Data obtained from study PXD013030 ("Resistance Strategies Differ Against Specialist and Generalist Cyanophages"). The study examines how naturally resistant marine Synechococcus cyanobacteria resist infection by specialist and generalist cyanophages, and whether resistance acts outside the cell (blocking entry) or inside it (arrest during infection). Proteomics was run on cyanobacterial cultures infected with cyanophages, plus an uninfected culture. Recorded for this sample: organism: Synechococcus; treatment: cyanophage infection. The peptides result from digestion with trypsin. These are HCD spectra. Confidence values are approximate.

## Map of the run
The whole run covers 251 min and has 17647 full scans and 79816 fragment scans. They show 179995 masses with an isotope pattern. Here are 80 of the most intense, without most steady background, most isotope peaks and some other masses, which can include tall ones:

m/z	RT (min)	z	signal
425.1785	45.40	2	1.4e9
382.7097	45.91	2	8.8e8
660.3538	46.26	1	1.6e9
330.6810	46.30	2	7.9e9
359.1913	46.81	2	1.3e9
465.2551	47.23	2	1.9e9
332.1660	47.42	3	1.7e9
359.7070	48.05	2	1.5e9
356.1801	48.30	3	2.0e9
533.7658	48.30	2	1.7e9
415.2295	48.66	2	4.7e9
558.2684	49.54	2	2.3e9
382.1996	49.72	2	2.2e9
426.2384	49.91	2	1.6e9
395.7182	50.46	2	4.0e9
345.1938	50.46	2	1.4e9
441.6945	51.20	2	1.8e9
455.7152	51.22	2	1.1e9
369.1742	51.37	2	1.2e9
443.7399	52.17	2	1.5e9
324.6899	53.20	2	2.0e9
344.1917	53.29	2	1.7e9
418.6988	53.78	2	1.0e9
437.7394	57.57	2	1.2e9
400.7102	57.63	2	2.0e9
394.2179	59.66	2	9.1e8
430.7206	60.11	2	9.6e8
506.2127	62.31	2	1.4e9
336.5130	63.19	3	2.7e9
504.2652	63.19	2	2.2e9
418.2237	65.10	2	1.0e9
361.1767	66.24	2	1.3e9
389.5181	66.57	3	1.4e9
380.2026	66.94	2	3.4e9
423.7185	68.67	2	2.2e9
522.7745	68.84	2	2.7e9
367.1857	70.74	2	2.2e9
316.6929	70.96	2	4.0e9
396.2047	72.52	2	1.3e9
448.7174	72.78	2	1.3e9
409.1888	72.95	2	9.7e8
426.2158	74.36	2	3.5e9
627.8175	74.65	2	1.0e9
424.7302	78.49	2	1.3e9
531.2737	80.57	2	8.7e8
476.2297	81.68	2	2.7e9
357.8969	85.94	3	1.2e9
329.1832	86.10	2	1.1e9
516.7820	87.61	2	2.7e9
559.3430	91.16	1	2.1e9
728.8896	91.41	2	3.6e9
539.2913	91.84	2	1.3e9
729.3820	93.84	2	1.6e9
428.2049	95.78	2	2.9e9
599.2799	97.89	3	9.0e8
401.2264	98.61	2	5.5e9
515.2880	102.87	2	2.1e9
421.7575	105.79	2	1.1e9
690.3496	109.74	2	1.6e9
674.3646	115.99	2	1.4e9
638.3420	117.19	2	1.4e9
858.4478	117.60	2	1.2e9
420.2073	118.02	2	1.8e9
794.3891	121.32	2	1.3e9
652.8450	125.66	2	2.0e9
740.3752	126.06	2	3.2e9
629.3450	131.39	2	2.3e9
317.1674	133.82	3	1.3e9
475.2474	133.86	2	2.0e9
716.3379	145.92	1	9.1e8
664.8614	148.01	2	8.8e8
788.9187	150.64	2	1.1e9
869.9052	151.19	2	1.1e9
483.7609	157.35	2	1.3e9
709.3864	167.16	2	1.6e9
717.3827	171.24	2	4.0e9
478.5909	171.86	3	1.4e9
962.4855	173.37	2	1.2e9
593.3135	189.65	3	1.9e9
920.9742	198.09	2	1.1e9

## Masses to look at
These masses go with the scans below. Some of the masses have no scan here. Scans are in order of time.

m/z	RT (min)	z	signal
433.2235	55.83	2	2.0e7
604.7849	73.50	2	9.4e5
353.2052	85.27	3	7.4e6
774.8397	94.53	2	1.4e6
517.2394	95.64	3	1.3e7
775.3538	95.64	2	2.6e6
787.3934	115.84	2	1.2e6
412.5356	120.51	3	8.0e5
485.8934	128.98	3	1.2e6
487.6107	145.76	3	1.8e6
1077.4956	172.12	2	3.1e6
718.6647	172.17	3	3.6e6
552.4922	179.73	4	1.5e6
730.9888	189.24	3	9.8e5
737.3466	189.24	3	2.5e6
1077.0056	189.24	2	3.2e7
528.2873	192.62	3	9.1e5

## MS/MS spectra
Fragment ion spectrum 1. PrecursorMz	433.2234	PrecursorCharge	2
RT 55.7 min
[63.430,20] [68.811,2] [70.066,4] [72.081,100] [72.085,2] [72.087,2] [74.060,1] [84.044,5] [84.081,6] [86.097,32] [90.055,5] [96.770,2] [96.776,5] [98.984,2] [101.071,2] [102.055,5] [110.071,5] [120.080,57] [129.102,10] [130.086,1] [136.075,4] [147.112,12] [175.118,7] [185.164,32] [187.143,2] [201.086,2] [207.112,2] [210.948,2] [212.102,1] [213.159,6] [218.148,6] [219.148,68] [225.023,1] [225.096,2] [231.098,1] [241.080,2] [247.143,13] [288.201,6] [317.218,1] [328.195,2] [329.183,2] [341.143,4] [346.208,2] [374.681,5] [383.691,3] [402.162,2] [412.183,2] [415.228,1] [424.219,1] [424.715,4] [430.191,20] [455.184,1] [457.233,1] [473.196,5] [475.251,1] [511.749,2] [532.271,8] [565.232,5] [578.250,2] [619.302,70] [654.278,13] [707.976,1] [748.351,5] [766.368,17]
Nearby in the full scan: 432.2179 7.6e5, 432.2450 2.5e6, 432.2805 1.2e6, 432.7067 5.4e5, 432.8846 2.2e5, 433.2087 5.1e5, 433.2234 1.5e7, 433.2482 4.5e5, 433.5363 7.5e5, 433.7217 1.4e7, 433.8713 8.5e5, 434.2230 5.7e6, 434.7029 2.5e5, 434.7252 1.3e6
Candidate: VFSGEQAK
Estimated confidence: secure, 99%
Other possibilities: nothing close
Peak assignments: 72.081 -> imm V; 84.044 -> imm E-H2O; 84.081 -> imm K-NH3; 101.071 -> imm Q; 102.055 -> imm E; 120.080 -> imm F; 129.102 -> y(1)-H2O+; 130.086 -> y(1)-NH3+; 147.112 -> y(1)+; 218.148 -> y(2)+; 219.148 -> a(2)+; 247.143 -> b(2)+; 328.195 -> y(3)-H2O+; 329.183 -> y(3)-NH3+; 346.208 -> y(3)+; 374.681 -> y(7)-H2O++; 383.691 -> y(7)++; 402.162 -> internal SGEQ; 424.219 -> precursor-H2O++; 457.233 -> y(4)-H2O+; 475.251 -> y(4)+; 532.271 -> y(5)+; 619.302 -> y(6)+; 748.351 -> y(7)-H2O+; 766.368 -> y(7)+

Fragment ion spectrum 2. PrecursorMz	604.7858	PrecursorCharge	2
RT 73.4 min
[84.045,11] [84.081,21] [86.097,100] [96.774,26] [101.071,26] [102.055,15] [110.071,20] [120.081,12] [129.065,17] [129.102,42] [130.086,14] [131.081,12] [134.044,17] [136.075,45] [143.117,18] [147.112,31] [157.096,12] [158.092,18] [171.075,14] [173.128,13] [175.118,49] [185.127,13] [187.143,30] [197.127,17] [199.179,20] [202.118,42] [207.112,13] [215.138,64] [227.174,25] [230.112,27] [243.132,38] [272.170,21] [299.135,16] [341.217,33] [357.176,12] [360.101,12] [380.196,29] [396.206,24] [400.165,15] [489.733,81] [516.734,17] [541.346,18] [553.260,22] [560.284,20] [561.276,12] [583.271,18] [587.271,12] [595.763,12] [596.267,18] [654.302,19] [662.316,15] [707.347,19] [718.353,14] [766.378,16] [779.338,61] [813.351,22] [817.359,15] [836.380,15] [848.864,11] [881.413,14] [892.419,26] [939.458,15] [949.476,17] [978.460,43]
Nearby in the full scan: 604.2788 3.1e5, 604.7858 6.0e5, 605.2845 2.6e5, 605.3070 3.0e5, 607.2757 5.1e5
Candidate: GASTLSDSEVDK
Estimated confidence: favoured, 70%
Other possibilities: nothing close
Peak assignments: 84.045 -> imm E-H2O; 84.081 -> imm K-NH3; 86.097 -> imm L/I; 101.071 -> a(2)+; 102.055 -> imm E; 129.065 -> b(2)+; 129.102 -> y(1)-H2O+; 130.086 -> y(1)-NH3+; 147.112 -> y(1)+; 299.135 -> b(4)-H2O+; 596.267 -> precursor-NH3++; 779.338 -> y(7)+; 892.419 -> y(8)+

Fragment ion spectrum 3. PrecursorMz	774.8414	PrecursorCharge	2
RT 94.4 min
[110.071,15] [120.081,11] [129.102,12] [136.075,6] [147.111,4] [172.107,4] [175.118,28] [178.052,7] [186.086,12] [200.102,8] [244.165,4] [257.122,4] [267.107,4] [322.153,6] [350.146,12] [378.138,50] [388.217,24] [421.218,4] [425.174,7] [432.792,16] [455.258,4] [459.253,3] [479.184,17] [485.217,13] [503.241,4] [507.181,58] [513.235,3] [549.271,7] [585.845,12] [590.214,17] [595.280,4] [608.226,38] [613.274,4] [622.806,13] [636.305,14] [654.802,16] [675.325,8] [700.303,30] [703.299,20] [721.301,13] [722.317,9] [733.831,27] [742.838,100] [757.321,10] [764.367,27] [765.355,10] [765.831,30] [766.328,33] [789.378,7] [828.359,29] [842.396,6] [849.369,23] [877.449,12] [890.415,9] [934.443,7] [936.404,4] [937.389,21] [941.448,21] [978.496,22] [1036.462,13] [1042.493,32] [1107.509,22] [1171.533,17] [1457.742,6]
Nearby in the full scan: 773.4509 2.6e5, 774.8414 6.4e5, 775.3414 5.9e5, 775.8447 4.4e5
Candidate: (pyro)-QEHETLQSQYM(ox)R
Estimated confidence: secure, 99%
Other possibilities: nothing close
Peak assignments: 110.071 -> imm H; 136.075 -> imm Y; 175.118 -> y(1)+; 267.107 -> internal EH; 322.153 -> y(2)+; 350.146 -> a(3)+; 378.138 -> b(3)+; 421.218 -> y(3)-CH4SO+; 479.184 -> a(4)+; 485.217 -> y(3)+; 507.181 -> b(4)+; 513.235 -> y(8)-NH3++; 549.271 -> y(4)-CH4SO+; 590.214 -> b(5)-H2O+; 608.226 -> b(5)+; 613.274 -> y(4)+; 622.806 -> y(10)-CH4SO++; 636.305 -> y(5)-CH4SO+; 654.802 -> y(10)++; 700.303 -> y(5)+; 703.299 -> b(6)-H2O+; 742.838 -> precursor-CH4SO++; 764.367 -> y(6)-CH4SO+; 765.831 -> precursor-H2O++; 766.328 -> precursor-NH3++; 828.359 -> y(6)+; 849.369 -> b(7)+; 877.449 -> y(7)-CH4SO+; 936.404 -> b(8)+; 941.448 -> y(7)+; 978.496 -> y(8)-CH4SO+; 1042.493 -> y(8)+; 1171.533 -> y(9)+

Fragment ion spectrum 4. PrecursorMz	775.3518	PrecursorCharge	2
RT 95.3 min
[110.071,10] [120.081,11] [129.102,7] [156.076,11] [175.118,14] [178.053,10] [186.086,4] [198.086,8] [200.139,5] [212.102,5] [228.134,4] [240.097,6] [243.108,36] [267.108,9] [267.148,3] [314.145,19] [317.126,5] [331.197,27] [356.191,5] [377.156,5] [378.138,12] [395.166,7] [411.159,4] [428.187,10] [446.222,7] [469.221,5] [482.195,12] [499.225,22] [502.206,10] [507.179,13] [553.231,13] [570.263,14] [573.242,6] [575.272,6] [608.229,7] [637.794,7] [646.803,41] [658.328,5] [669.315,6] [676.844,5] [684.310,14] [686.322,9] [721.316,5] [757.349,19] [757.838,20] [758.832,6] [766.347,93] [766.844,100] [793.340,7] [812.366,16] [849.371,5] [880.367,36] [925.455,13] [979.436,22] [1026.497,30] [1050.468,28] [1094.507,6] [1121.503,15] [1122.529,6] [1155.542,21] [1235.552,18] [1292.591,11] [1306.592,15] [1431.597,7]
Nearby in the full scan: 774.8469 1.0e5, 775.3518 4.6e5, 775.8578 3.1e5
Candidate: QEHETLQSQYMR
Estimated confidence: secure, 99%
Other possibilities: nothing close
Peak assignments: 110.071 -> imm H; 175.118 -> y(1)+; 240.097 -> b(2)-H2O+; 267.108 -> internal EH; 377.156 -> b(3)-H2O+; 378.138 -> b(3)-NH3+; 395.166 -> b(3)+; 469.221 -> y(3)+; 507.179 -> b(4)-NH3+; 608.229 -> b(5)-NH3+; 637.794 -> y(10)-H2O++; 646.803 -> y(10)++; 684.310 -> y(5)+; 721.316 -> b(6)-NH3+; 766.347 -> precursor-H2O++; 766.844 -> precursor-NH3++; 812.366 -> y(6)+; 849.371 -> b(7)-NH3+; 925.455 -> y(7)+; 1026.497 -> y(8)+; 1155.542 -> y(9)+; 1292.591 -> y(10)+

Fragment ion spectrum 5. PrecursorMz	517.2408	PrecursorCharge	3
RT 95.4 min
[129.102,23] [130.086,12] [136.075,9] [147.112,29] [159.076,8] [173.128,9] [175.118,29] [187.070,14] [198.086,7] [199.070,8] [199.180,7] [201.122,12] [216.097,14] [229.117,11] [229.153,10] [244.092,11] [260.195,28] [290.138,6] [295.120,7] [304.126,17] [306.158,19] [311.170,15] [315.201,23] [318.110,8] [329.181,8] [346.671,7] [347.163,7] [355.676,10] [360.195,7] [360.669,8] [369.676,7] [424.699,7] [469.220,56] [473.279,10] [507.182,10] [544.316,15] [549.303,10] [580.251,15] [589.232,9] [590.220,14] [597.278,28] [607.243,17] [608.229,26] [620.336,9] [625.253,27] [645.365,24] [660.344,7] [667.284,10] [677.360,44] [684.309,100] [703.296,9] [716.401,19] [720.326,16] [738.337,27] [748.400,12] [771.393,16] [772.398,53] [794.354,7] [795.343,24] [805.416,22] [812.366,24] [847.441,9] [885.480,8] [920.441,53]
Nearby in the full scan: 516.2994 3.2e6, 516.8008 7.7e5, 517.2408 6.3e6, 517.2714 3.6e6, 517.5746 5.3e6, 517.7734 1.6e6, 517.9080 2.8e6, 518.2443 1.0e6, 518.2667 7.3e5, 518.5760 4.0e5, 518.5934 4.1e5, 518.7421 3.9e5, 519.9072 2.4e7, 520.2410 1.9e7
The same neutral mass as scan 4, at another charge and at about the same time. Recurring here: that scan's y(1)+, y(3)+, y(5)+ and y(6)+.
Candidate: QEHETLQSQYMR
Estimated confidence: secure, 99%
Other possibilities: nothing close
Peak assignments: 136.075 -> imm Y; 175.118 -> y(1)+; 198.086 -> b(3)++; 216.097 -> internal QS; 304.126 -> b(5)-H2O++; 306.158 -> y(2)+; 311.170 -> internal LQS-H2O; 329.181 -> internal LQS; 360.669 -> b(6)-H2O++; 369.676 -> b(6)++; 424.699 -> b(7)-H2O++; 469.220 -> y(3)+; 507.182 -> b(4)-NH3+; 580.251 -> y(4)-NH3+; 597.278 -> y(4)+; 607.243 -> b(5)-H2O+; 608.229 -> b(5)-NH3+; 625.253 -> b(5)+; 667.284 -> y(5)-NH3+; 684.309 -> y(5)+; 720.326 -> b(6)-H2O+; 738.337 -> b(6)+; 794.354 -> y(6)-H2O+; 795.343 -> y(6)-NH3+; 812.366 -> y(6)+

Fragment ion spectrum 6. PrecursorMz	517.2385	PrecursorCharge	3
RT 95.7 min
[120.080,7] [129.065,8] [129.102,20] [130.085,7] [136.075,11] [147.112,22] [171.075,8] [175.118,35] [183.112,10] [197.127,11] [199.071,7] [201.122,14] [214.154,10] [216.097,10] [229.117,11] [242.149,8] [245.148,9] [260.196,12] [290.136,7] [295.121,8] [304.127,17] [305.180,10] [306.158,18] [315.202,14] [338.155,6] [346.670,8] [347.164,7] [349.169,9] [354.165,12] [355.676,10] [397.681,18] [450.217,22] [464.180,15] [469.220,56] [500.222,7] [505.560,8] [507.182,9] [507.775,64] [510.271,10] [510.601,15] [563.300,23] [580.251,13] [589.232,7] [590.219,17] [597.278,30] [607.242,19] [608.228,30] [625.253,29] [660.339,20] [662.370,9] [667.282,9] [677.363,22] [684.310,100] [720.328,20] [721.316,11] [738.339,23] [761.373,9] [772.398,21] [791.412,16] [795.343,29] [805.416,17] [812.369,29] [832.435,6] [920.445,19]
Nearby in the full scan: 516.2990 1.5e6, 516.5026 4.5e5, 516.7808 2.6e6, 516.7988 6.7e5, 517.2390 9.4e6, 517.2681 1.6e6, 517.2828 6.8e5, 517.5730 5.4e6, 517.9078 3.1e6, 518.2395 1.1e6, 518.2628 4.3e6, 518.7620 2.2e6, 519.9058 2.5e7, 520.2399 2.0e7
Same neutral mass as scan 4, in a different charge state and at about the same time. Recurring here: scan 4's y(1)+, y(3)+, y(5)+ and y(6)+.
Candidate: QEHETLQSQYMR
Estimated confidence: secure, 99%
Other possibilities: nothing close
Peak assignments: 136.075 -> imm Y; 175.118 -> y(1)+; 214.154 -> internal LQ-CO; 216.097 -> internal QS; 242.149 -> internal LQ; 304.127 -> b(5)-H2O++; 306.158 -> y(2)+; 397.681 -> y(6)-H2O++; 469.220 -> y(3)+; 507.182 -> b(4)-NH3+; 580.251 -> y(4)-NH3+; 597.278 -> y(4)+; 607.242 -> b(5)-H2O+; 608.228 -> b(5)-NH3+; 625.253 -> b(5)+; 667.282 -> y(5)-NH3+; 684.310 -> y(5)+; 720.328 -> b(6)-H2O+; 721.316 -> b(6)-NH3+; 738.339 -> b(6)+; 795.343 -> y(6)-NH3+; 812.369 -> y(6)+

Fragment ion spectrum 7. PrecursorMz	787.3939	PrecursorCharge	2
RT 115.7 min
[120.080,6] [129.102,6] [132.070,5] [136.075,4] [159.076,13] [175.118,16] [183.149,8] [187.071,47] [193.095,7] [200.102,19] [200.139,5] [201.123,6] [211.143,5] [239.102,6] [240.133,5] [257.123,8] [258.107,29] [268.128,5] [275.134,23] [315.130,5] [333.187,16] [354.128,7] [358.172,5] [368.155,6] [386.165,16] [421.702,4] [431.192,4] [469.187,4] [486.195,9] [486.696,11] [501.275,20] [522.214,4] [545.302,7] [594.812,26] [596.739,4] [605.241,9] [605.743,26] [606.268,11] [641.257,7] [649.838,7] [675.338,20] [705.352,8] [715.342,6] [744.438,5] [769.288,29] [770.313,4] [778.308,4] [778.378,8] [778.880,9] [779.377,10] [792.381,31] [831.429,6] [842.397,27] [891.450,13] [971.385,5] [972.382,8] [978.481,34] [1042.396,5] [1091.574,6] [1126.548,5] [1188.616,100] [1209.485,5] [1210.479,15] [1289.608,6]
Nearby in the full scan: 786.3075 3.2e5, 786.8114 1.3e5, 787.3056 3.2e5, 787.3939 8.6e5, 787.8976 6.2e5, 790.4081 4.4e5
Candidate: ADAQPISVSVSADGTR
Estimated confidence: secure, 99%
Other possibilities: nothing close
Peak assignments: 159.076 -> a(2)+; 175.118 -> y(1)+; 183.149 -> internal PI-CO; 187.071 -> b(2)+; 200.102 -> internal AQ; 201.123 -> internal IS; 211.143 -> internal PI; 258.107 -> b(3)+; 315.130 -> internal DAQ; 333.187 -> y(3)+; 358.172 -> a(4)+; 368.155 -> b(4)-H2O+; 386.165 -> b(4)+; 594.812 -> y(12)++; 649.838 -> y(13)-H2O++; 705.352 -> y(7)+; 778.880 -> precursor-NH3++; 779.377 -> precursor-NH3++ M+1; 792.381 -> y(8)+; 891.450 -> y(9)+; 978.481 -> y(10)+; 1091.574 -> y(11)+; 1188.616 -> y(12)+

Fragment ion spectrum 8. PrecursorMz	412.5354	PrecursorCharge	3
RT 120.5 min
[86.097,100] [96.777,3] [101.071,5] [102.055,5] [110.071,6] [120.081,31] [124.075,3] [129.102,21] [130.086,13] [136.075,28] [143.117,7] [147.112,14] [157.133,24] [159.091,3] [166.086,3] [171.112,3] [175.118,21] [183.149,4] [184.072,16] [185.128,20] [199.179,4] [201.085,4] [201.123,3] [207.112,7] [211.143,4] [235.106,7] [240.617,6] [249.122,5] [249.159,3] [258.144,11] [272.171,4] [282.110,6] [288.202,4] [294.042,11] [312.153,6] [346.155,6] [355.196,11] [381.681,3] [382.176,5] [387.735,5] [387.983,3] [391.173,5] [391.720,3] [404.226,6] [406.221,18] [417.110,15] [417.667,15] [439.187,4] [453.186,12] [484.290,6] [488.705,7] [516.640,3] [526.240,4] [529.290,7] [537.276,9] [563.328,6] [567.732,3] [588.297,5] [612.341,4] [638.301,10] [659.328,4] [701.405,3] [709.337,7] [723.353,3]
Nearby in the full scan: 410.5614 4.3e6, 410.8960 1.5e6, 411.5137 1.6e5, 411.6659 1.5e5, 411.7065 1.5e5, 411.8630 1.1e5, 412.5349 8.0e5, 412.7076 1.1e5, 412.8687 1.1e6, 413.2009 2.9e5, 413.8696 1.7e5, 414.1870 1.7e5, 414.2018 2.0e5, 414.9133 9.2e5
Candidate: none found

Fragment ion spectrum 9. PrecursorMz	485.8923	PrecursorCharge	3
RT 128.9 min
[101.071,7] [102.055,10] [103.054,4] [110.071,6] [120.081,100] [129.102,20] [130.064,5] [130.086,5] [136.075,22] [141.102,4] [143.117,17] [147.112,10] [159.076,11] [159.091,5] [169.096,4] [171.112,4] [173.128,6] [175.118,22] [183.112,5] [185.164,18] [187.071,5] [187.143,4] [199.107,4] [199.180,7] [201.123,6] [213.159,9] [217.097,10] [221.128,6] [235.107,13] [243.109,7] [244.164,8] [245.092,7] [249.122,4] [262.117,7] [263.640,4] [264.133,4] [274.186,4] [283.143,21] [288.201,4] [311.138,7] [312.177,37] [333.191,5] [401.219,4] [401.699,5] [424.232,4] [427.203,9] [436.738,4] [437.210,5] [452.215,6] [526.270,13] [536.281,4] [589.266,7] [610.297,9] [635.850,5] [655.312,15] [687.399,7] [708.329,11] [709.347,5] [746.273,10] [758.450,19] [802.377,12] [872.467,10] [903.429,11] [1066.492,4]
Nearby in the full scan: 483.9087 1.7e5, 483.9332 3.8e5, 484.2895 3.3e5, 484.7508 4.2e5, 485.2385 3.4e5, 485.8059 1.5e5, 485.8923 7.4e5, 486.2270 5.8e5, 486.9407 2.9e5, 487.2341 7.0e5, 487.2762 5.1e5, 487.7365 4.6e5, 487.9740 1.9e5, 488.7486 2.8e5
Candidate: FNQYTFEVDHR
Estimated confidence: secure, 99%
Other possibilities: nothing close
Peak assignments: 101.071 -> imm Q; 102.055 -> imm E; 110.071 -> imm H; 120.081 -> imm F; 136.075 -> imm Y; 175.118 -> y(1)+; 221.128 -> internal TF-CO; 243.109 -> internal NQ; 245.092 -> b(2)-NH3+; 249.122 -> internal TF; 262.117 -> b(2)+; 263.640 -> y(4)++; 312.177 -> y(2)+; 401.699 -> y(6)++; 427.203 -> y(3)+; 452.215 -> y(7)++; 526.270 -> y(4)+; 589.266 -> y(9)-NH3++; 655.312 -> y(5)+; 802.377 -> y(6)+; 903.429 -> y(7)+; 1066.492 -> y(8)+

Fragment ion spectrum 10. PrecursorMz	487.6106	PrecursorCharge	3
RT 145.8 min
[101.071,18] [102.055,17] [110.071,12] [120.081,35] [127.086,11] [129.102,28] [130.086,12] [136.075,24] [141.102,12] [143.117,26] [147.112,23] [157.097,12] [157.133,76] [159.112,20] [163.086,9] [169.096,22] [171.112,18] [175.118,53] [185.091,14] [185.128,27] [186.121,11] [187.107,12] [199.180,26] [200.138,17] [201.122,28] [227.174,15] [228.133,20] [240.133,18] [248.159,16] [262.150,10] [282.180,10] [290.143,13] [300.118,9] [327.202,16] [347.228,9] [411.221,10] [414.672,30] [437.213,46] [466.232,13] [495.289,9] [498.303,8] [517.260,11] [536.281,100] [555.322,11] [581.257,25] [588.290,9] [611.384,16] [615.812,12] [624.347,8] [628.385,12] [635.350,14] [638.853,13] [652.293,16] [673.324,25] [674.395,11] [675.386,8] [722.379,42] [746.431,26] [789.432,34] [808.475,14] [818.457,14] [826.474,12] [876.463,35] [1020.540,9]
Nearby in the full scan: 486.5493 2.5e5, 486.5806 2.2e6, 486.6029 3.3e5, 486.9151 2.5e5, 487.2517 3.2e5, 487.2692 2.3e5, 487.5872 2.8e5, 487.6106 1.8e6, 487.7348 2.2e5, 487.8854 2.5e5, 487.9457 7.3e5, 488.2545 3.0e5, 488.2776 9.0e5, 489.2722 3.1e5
Candidate: AIAK(cam)GIQSVVFDR
Estimated confidence: favoured, 70%
Other possibilities: nothing close
Peak assignments: 101.071 -> imm Q; 120.081 -> imm F; 157.133 -> a(2)+; 175.118 -> y(1)+; 185.128 -> b(2)+; 290.143 -> y(2)+; 437.213 -> y(3)+; 498.303 -> b(5)+; 536.281 -> y(4)+; 611.384 -> b(6)+; 635.350 -> y(5)+; 638.853 -> y(11)++; 722.379 -> y(6)+; 826.474 -> b(8)+; 1020.540 -> y(9)+

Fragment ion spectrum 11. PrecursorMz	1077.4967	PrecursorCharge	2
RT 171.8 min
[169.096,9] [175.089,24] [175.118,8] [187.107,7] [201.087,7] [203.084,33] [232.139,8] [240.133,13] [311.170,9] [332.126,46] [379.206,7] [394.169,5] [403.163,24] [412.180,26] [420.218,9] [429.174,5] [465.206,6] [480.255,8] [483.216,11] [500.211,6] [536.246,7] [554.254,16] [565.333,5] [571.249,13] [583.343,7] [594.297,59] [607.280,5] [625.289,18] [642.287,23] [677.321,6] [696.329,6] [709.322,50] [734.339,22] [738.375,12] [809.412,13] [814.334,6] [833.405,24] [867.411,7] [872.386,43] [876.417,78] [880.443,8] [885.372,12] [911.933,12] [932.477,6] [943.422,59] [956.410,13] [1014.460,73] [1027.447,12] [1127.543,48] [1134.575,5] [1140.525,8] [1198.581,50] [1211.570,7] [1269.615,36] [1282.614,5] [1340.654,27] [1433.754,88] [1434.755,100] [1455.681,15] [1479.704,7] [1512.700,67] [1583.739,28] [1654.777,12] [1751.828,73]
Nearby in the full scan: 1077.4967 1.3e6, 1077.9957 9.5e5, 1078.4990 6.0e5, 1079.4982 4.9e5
Candidate: AMEAPAAGDAAALAAYN(deam)NTFGR
Estimated confidence: probable, 95%
Other possibilities: nothing close
Peak assignments: 169.096 -> internal AP; 175.089 -> a(2)+; 175.118 -> y(1)+; 201.087 -> internal EA; 203.084 -> b(2)+; 232.139 -> y(2)+; 240.133 -> internal APA; 311.170 -> internal APAA; 332.126 -> b(3)+; 379.206 -> y(3)+; 403.163 -> b(4)+; 412.180 -> internal PAAGD; 480.255 -> y(4)+; 483.216 -> internal PAAGDA; 500.211 -> b(5)+; 571.249 -> b(6)+; 594.297 -> y(5)+; 642.287 -> b(7)+; 709.322 -> y(6)+; 814.334 -> b(9)+; 867.411 -> y(18)-H2O++; 872.386 -> y(7)+; 876.417 -> y(18)++; 885.372 -> b(10)+; 911.933 -> y(19)++; 943.422 -> y(8)+; 956.410 -> b(11)+; 1014.460 -> y(9)+; 1027.447 -> b(12)+; 1127.543 -> y(10)+; 1140.525 -> b(13)+; 1198.581 -> y(11)+; 1211.570 -> b(14)+; 1269.615 -> y(12)+; 1282.614 -> b(15)+; 1340.654 -> y(13)+; 1455.681 -> y(14)+; 1512.700 -> y(15)+; 1583.739 -> y(16)+; 1654.777 -> y(17)+; 1751.828 -> y(18)+

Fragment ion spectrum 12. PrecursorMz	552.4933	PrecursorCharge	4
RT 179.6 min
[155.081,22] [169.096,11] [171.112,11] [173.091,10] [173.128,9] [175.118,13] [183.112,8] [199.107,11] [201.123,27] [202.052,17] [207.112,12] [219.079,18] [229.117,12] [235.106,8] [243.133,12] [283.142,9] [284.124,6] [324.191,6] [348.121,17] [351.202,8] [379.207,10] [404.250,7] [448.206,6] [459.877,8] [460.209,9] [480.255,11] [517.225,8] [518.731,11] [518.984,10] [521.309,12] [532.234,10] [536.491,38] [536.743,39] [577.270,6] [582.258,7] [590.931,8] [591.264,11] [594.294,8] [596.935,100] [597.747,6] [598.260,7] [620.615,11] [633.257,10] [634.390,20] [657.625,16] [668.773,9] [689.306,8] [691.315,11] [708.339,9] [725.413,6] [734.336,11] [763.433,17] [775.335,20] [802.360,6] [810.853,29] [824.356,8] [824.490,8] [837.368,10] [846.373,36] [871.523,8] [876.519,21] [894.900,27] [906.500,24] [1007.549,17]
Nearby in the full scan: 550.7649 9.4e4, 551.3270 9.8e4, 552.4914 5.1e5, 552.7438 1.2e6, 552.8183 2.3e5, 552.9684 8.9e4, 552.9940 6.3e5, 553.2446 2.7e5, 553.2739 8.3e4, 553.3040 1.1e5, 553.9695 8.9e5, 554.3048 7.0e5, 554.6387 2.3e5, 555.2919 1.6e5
Against scan 11, the neutral mass is about 52.97 Da heavier. The peaks in common include that scan's y(1)+, y(3)+, y(4)+ and y(5)+.
Candidate: AM(ox)EAPAAGDAAALAAYNNTFGR and a potassium ion in place of a proton (+37.956 Da), position not fixed by the fragments
Estimated confidence: probable, 90%
Other possibilities: nothing close
Peak assignments: 155.081 -> b(2)-CH4SO+; 175.118 -> y(1)+; 219.079 -> b(2)+; 284.124 -> b(3)-CH4SO+; 348.121 -> b(3)+; 379.207 -> y(3)+; 480.255 -> y(4)+; 536.491 -> precursor-CH4SO++++; 536.743 -> precursor-CH4SO++++ M+1; 577.270 -> y(5)-NH3+; 594.294 -> y(5)+; 691.315 -> y(6)-NH3+; 708.339 -> y(6)+; 775.335 -> y(15)++; 810.853 -> y(16)++; 837.368 -> y(17)-H2O++; 846.373 -> y(17)++; 894.900 -> y(18)++

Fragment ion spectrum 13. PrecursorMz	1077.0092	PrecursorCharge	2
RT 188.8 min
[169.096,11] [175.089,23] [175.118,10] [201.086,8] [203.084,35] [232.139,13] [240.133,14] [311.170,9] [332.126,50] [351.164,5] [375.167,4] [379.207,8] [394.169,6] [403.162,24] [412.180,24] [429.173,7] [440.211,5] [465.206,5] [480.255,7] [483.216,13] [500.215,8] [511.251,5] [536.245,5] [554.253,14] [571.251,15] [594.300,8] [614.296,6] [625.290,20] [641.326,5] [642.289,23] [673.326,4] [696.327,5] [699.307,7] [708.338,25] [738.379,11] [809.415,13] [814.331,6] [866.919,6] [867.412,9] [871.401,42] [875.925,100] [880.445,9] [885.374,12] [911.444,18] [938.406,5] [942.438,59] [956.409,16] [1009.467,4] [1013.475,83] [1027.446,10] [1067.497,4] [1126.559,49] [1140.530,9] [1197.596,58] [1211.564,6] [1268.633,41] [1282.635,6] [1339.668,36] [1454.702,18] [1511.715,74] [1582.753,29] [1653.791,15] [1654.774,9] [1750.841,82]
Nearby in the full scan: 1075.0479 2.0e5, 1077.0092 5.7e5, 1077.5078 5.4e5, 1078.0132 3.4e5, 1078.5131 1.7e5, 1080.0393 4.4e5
Against scan 11, this peptide measures about 0.97 Da lighter. Recurring here: scan 11's b(12)+, b(13)+, b(14)+, y(1)+, y(2)+, y(3)+, y(4)+ and y(5)+. Shifted by that mass: scan 11's y(6)+ to 708.338, y(7)+ to 871.401, y(8)+ to 942.438, y(9)+ to 1013.475, y(10)+ to 1126.559.
Candidate: AMEAPAAGDAAALAAYNNTFGR
Estimated confidence: secure, 99%
Other possibilities: nothing close
Peak assignments: 169.096 -> internal AP; 175.089 -> a(2)+; 175.118 -> y(1)+; 201.086 -> internal EA; 203.084 -> b(2)+; 232.139 -> y(2)+; 240.133 -> internal APA; 311.170 -> internal APAA; 332.126 -> b(3)+; 375.167 -> a(4)+; 379.207 -> y(3)+; 403.162 -> b(4)+; 412.180 -> internal PAAGD; 480.255 -> y(4)+; 483.216 -> internal PAAGDA; 500.215 -> b(5)+; 571.251 -> b(6)+; 594.300 -> y(5)+; 614.296 -> a(7)+; 642.289 -> b(7)+; 699.307 -> b(8)+; 708.338 -> y(6)+; 814.331 -> b(9)+; 866.919 -> y(18)-H2O++; 867.412 -> y(18)-NH3++; 871.401 -> y(7)+; 875.925 -> y(18)++; 885.374 -> b(10)+; 911.444 -> y(19)++; 938.406 -> b(11)-H2O+; 942.438 -> y(8)+; 956.409 -> b(11)+; 1013.475 -> y(9)+; 1027.446 -> b(12)+; 1126.559 -> y(10)+; 1140.530 -> b(13)+; 1197.596 -> y(11)+; 1211.564 -> b(14)+; 1268.633 -> y(12)+; 1339.668 -> y(13)+; 1454.702 -> y(14)+; 1511.715 -> y(15)+; 1582.753 -> y(16)+; 1653.791 -> y(17)+; 1750.841 -> y(18)+

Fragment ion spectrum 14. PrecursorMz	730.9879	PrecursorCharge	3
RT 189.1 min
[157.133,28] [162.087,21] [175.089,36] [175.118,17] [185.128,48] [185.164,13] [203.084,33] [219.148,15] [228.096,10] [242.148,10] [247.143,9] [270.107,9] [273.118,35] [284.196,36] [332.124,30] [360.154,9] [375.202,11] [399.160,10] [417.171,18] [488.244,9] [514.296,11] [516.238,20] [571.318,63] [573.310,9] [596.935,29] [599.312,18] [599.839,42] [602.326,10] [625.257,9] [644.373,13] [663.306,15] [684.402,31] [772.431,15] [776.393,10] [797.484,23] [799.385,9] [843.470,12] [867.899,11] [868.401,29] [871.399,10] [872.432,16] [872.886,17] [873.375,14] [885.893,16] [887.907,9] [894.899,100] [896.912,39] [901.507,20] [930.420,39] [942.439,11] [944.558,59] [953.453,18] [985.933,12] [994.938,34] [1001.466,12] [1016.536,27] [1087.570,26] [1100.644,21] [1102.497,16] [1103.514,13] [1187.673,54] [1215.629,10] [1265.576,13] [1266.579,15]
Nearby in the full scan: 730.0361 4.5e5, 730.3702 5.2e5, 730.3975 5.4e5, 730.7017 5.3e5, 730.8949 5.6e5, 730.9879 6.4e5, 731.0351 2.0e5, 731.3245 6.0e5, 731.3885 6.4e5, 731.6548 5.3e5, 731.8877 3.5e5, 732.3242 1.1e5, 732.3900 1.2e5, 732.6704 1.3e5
Candidate: AMEAPAAGDAAALAAYNNTFGR with a calcium ion in place of two protons (+37.947 Da); the site is not settled
Estimated confidence: uncertain, 40%
Other possibilities: nothing close
Peak assignments: 175.089 -> a(2)+; 175.118 -> y(1)+; 203.084 -> b(2)+; 332.124 -> b(3)+; 871.399 -> y(7)+; 885.893 -> y(18)-H2O++; 894.899 -> y(18)++; 930.420 -> y(19)++; 942.439 -> y(8)+; 985.933 -> y(20)-H2O++; 994.938 -> y(20)++

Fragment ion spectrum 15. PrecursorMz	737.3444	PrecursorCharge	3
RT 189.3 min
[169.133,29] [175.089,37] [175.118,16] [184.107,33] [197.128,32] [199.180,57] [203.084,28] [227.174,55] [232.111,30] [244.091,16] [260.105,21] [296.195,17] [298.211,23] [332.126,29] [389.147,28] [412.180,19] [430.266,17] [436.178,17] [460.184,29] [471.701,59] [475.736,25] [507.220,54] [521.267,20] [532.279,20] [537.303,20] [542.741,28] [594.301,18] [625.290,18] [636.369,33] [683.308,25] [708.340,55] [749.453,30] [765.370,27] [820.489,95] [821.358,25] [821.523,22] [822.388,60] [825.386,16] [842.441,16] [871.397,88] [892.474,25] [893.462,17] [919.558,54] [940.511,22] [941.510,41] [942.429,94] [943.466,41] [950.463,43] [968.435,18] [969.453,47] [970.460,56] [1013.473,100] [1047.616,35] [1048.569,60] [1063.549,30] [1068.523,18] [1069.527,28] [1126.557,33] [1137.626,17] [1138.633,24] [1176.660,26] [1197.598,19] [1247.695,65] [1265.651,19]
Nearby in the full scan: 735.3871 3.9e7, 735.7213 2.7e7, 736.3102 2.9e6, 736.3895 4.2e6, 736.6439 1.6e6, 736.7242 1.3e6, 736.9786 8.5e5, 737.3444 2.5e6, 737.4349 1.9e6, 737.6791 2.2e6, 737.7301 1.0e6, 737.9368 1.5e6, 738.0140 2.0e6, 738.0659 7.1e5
Candidate: (cam)-AMEAPAAGDAAALAAYNNTFGR
Estimated confidence: outside chance, 25%
Other possibilities: AME(cam)APAAGDAAALAAYNNTFGR, outside chance, 25%; AM(cam)EAPAAGDAAALAAYNNTFGR, outside chance, 15%
The peaks do not settle the modification site.
Peak assignments (top candidate): 175.118 -> y(1)+; 232.111 -> a(2)+; 244.091 -> internal AGD; 260.105 -> b(2)+; 332.126 -> internal MEA; 389.147 -> b(3)+; 412.180 -> internal PAAGD; 460.184 -> b(4)+; 594.301 -> y(5)+; 708.340 -> y(6)+; 871.397 -> y(7)+; 942.429 -> y(8)+; 1013.473 -> y(9)+; 1126.557 -> y(10)+; 1197.598 -> y(11)+

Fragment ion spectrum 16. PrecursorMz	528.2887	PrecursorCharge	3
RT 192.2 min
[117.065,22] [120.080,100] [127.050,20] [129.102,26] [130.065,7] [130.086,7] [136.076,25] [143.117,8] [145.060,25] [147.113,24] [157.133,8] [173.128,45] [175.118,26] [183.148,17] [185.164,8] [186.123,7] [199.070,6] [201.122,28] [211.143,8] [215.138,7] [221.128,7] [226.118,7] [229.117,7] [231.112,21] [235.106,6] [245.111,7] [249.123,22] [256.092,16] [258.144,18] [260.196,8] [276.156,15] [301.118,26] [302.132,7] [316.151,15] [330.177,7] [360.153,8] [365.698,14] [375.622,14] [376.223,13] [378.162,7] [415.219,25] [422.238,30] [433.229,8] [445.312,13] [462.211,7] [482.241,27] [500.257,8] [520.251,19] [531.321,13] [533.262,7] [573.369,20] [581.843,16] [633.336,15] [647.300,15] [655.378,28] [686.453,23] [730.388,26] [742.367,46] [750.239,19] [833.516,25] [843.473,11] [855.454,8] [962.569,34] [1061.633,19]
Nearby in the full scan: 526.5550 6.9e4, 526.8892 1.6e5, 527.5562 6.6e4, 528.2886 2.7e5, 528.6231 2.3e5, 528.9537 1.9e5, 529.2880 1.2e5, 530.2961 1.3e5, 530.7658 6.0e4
Candidate: GSEFTVEFLQK(cam)LK
Estimated confidence: probable, 90%
Other possibilities: nothing close
Peak assignments: 117.065 -> a(2)+; 120.080 -> imm F; 127.050 -> b(2)-H2O+; 129.102 -> y(1)-H2O+; 130.086 -> y(1)-NH3+; 145.060 -> b(2)+; 147.113 -> y(1)+; 256.092 -> b(3)-H2O+; 260.196 -> y(2)+; 360.153 -> internal EFT-H2O; 378.162 -> internal EFT; 445.312 -> y(3)+; 531.321 -> y(8)++; 573.369 -> y(4)+; 581.843 -> y(9)++; 655.378 -> y(10)++; 686.453 -> y(5)+; 833.516 -> y(6)+; 962.569 -> y(7)+; 1061.633 -> y(8)+

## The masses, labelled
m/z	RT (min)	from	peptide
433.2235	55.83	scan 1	VFSGEQAK
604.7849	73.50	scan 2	GASTLSDSEVDK (uncertain)
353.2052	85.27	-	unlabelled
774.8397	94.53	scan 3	(pyro)-QEHETLQSQYM(ox)R
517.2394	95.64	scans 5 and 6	QEHETLQSQYMR
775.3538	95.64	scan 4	QEHETLQSQYMR
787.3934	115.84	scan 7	ADAQPISVSVSADGTR
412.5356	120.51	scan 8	unlabelled
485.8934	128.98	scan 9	FNQYTFEVDHR
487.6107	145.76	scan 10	AIAK(cam)GIQSVVFDR (uncertain)
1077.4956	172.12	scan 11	AMEAPAAGDAAALAAYN(deam)NTFGR
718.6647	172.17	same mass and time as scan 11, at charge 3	AMEAPAAGDAAALAAYN(deam)NTFGR
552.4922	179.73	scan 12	AM(ox)EAPAAGDAAALAAYNNTFGR and a potassium ion in place of a proton (+37.956 Da), position not fixed by the fragments
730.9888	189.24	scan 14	AMEAPAAGDAAALAAYNNTFGR with a calcium ion in place of two protons (+37.947 Da) (unlocalised) (only a guess)
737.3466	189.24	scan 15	(cam)-AMEAPAAGDAAALAAYNNTFGR (only a guess)
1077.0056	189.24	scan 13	AMEAPAAGDAAALAAYNNTFGR
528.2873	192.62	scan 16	GSEFTVEFLQK(cam)LK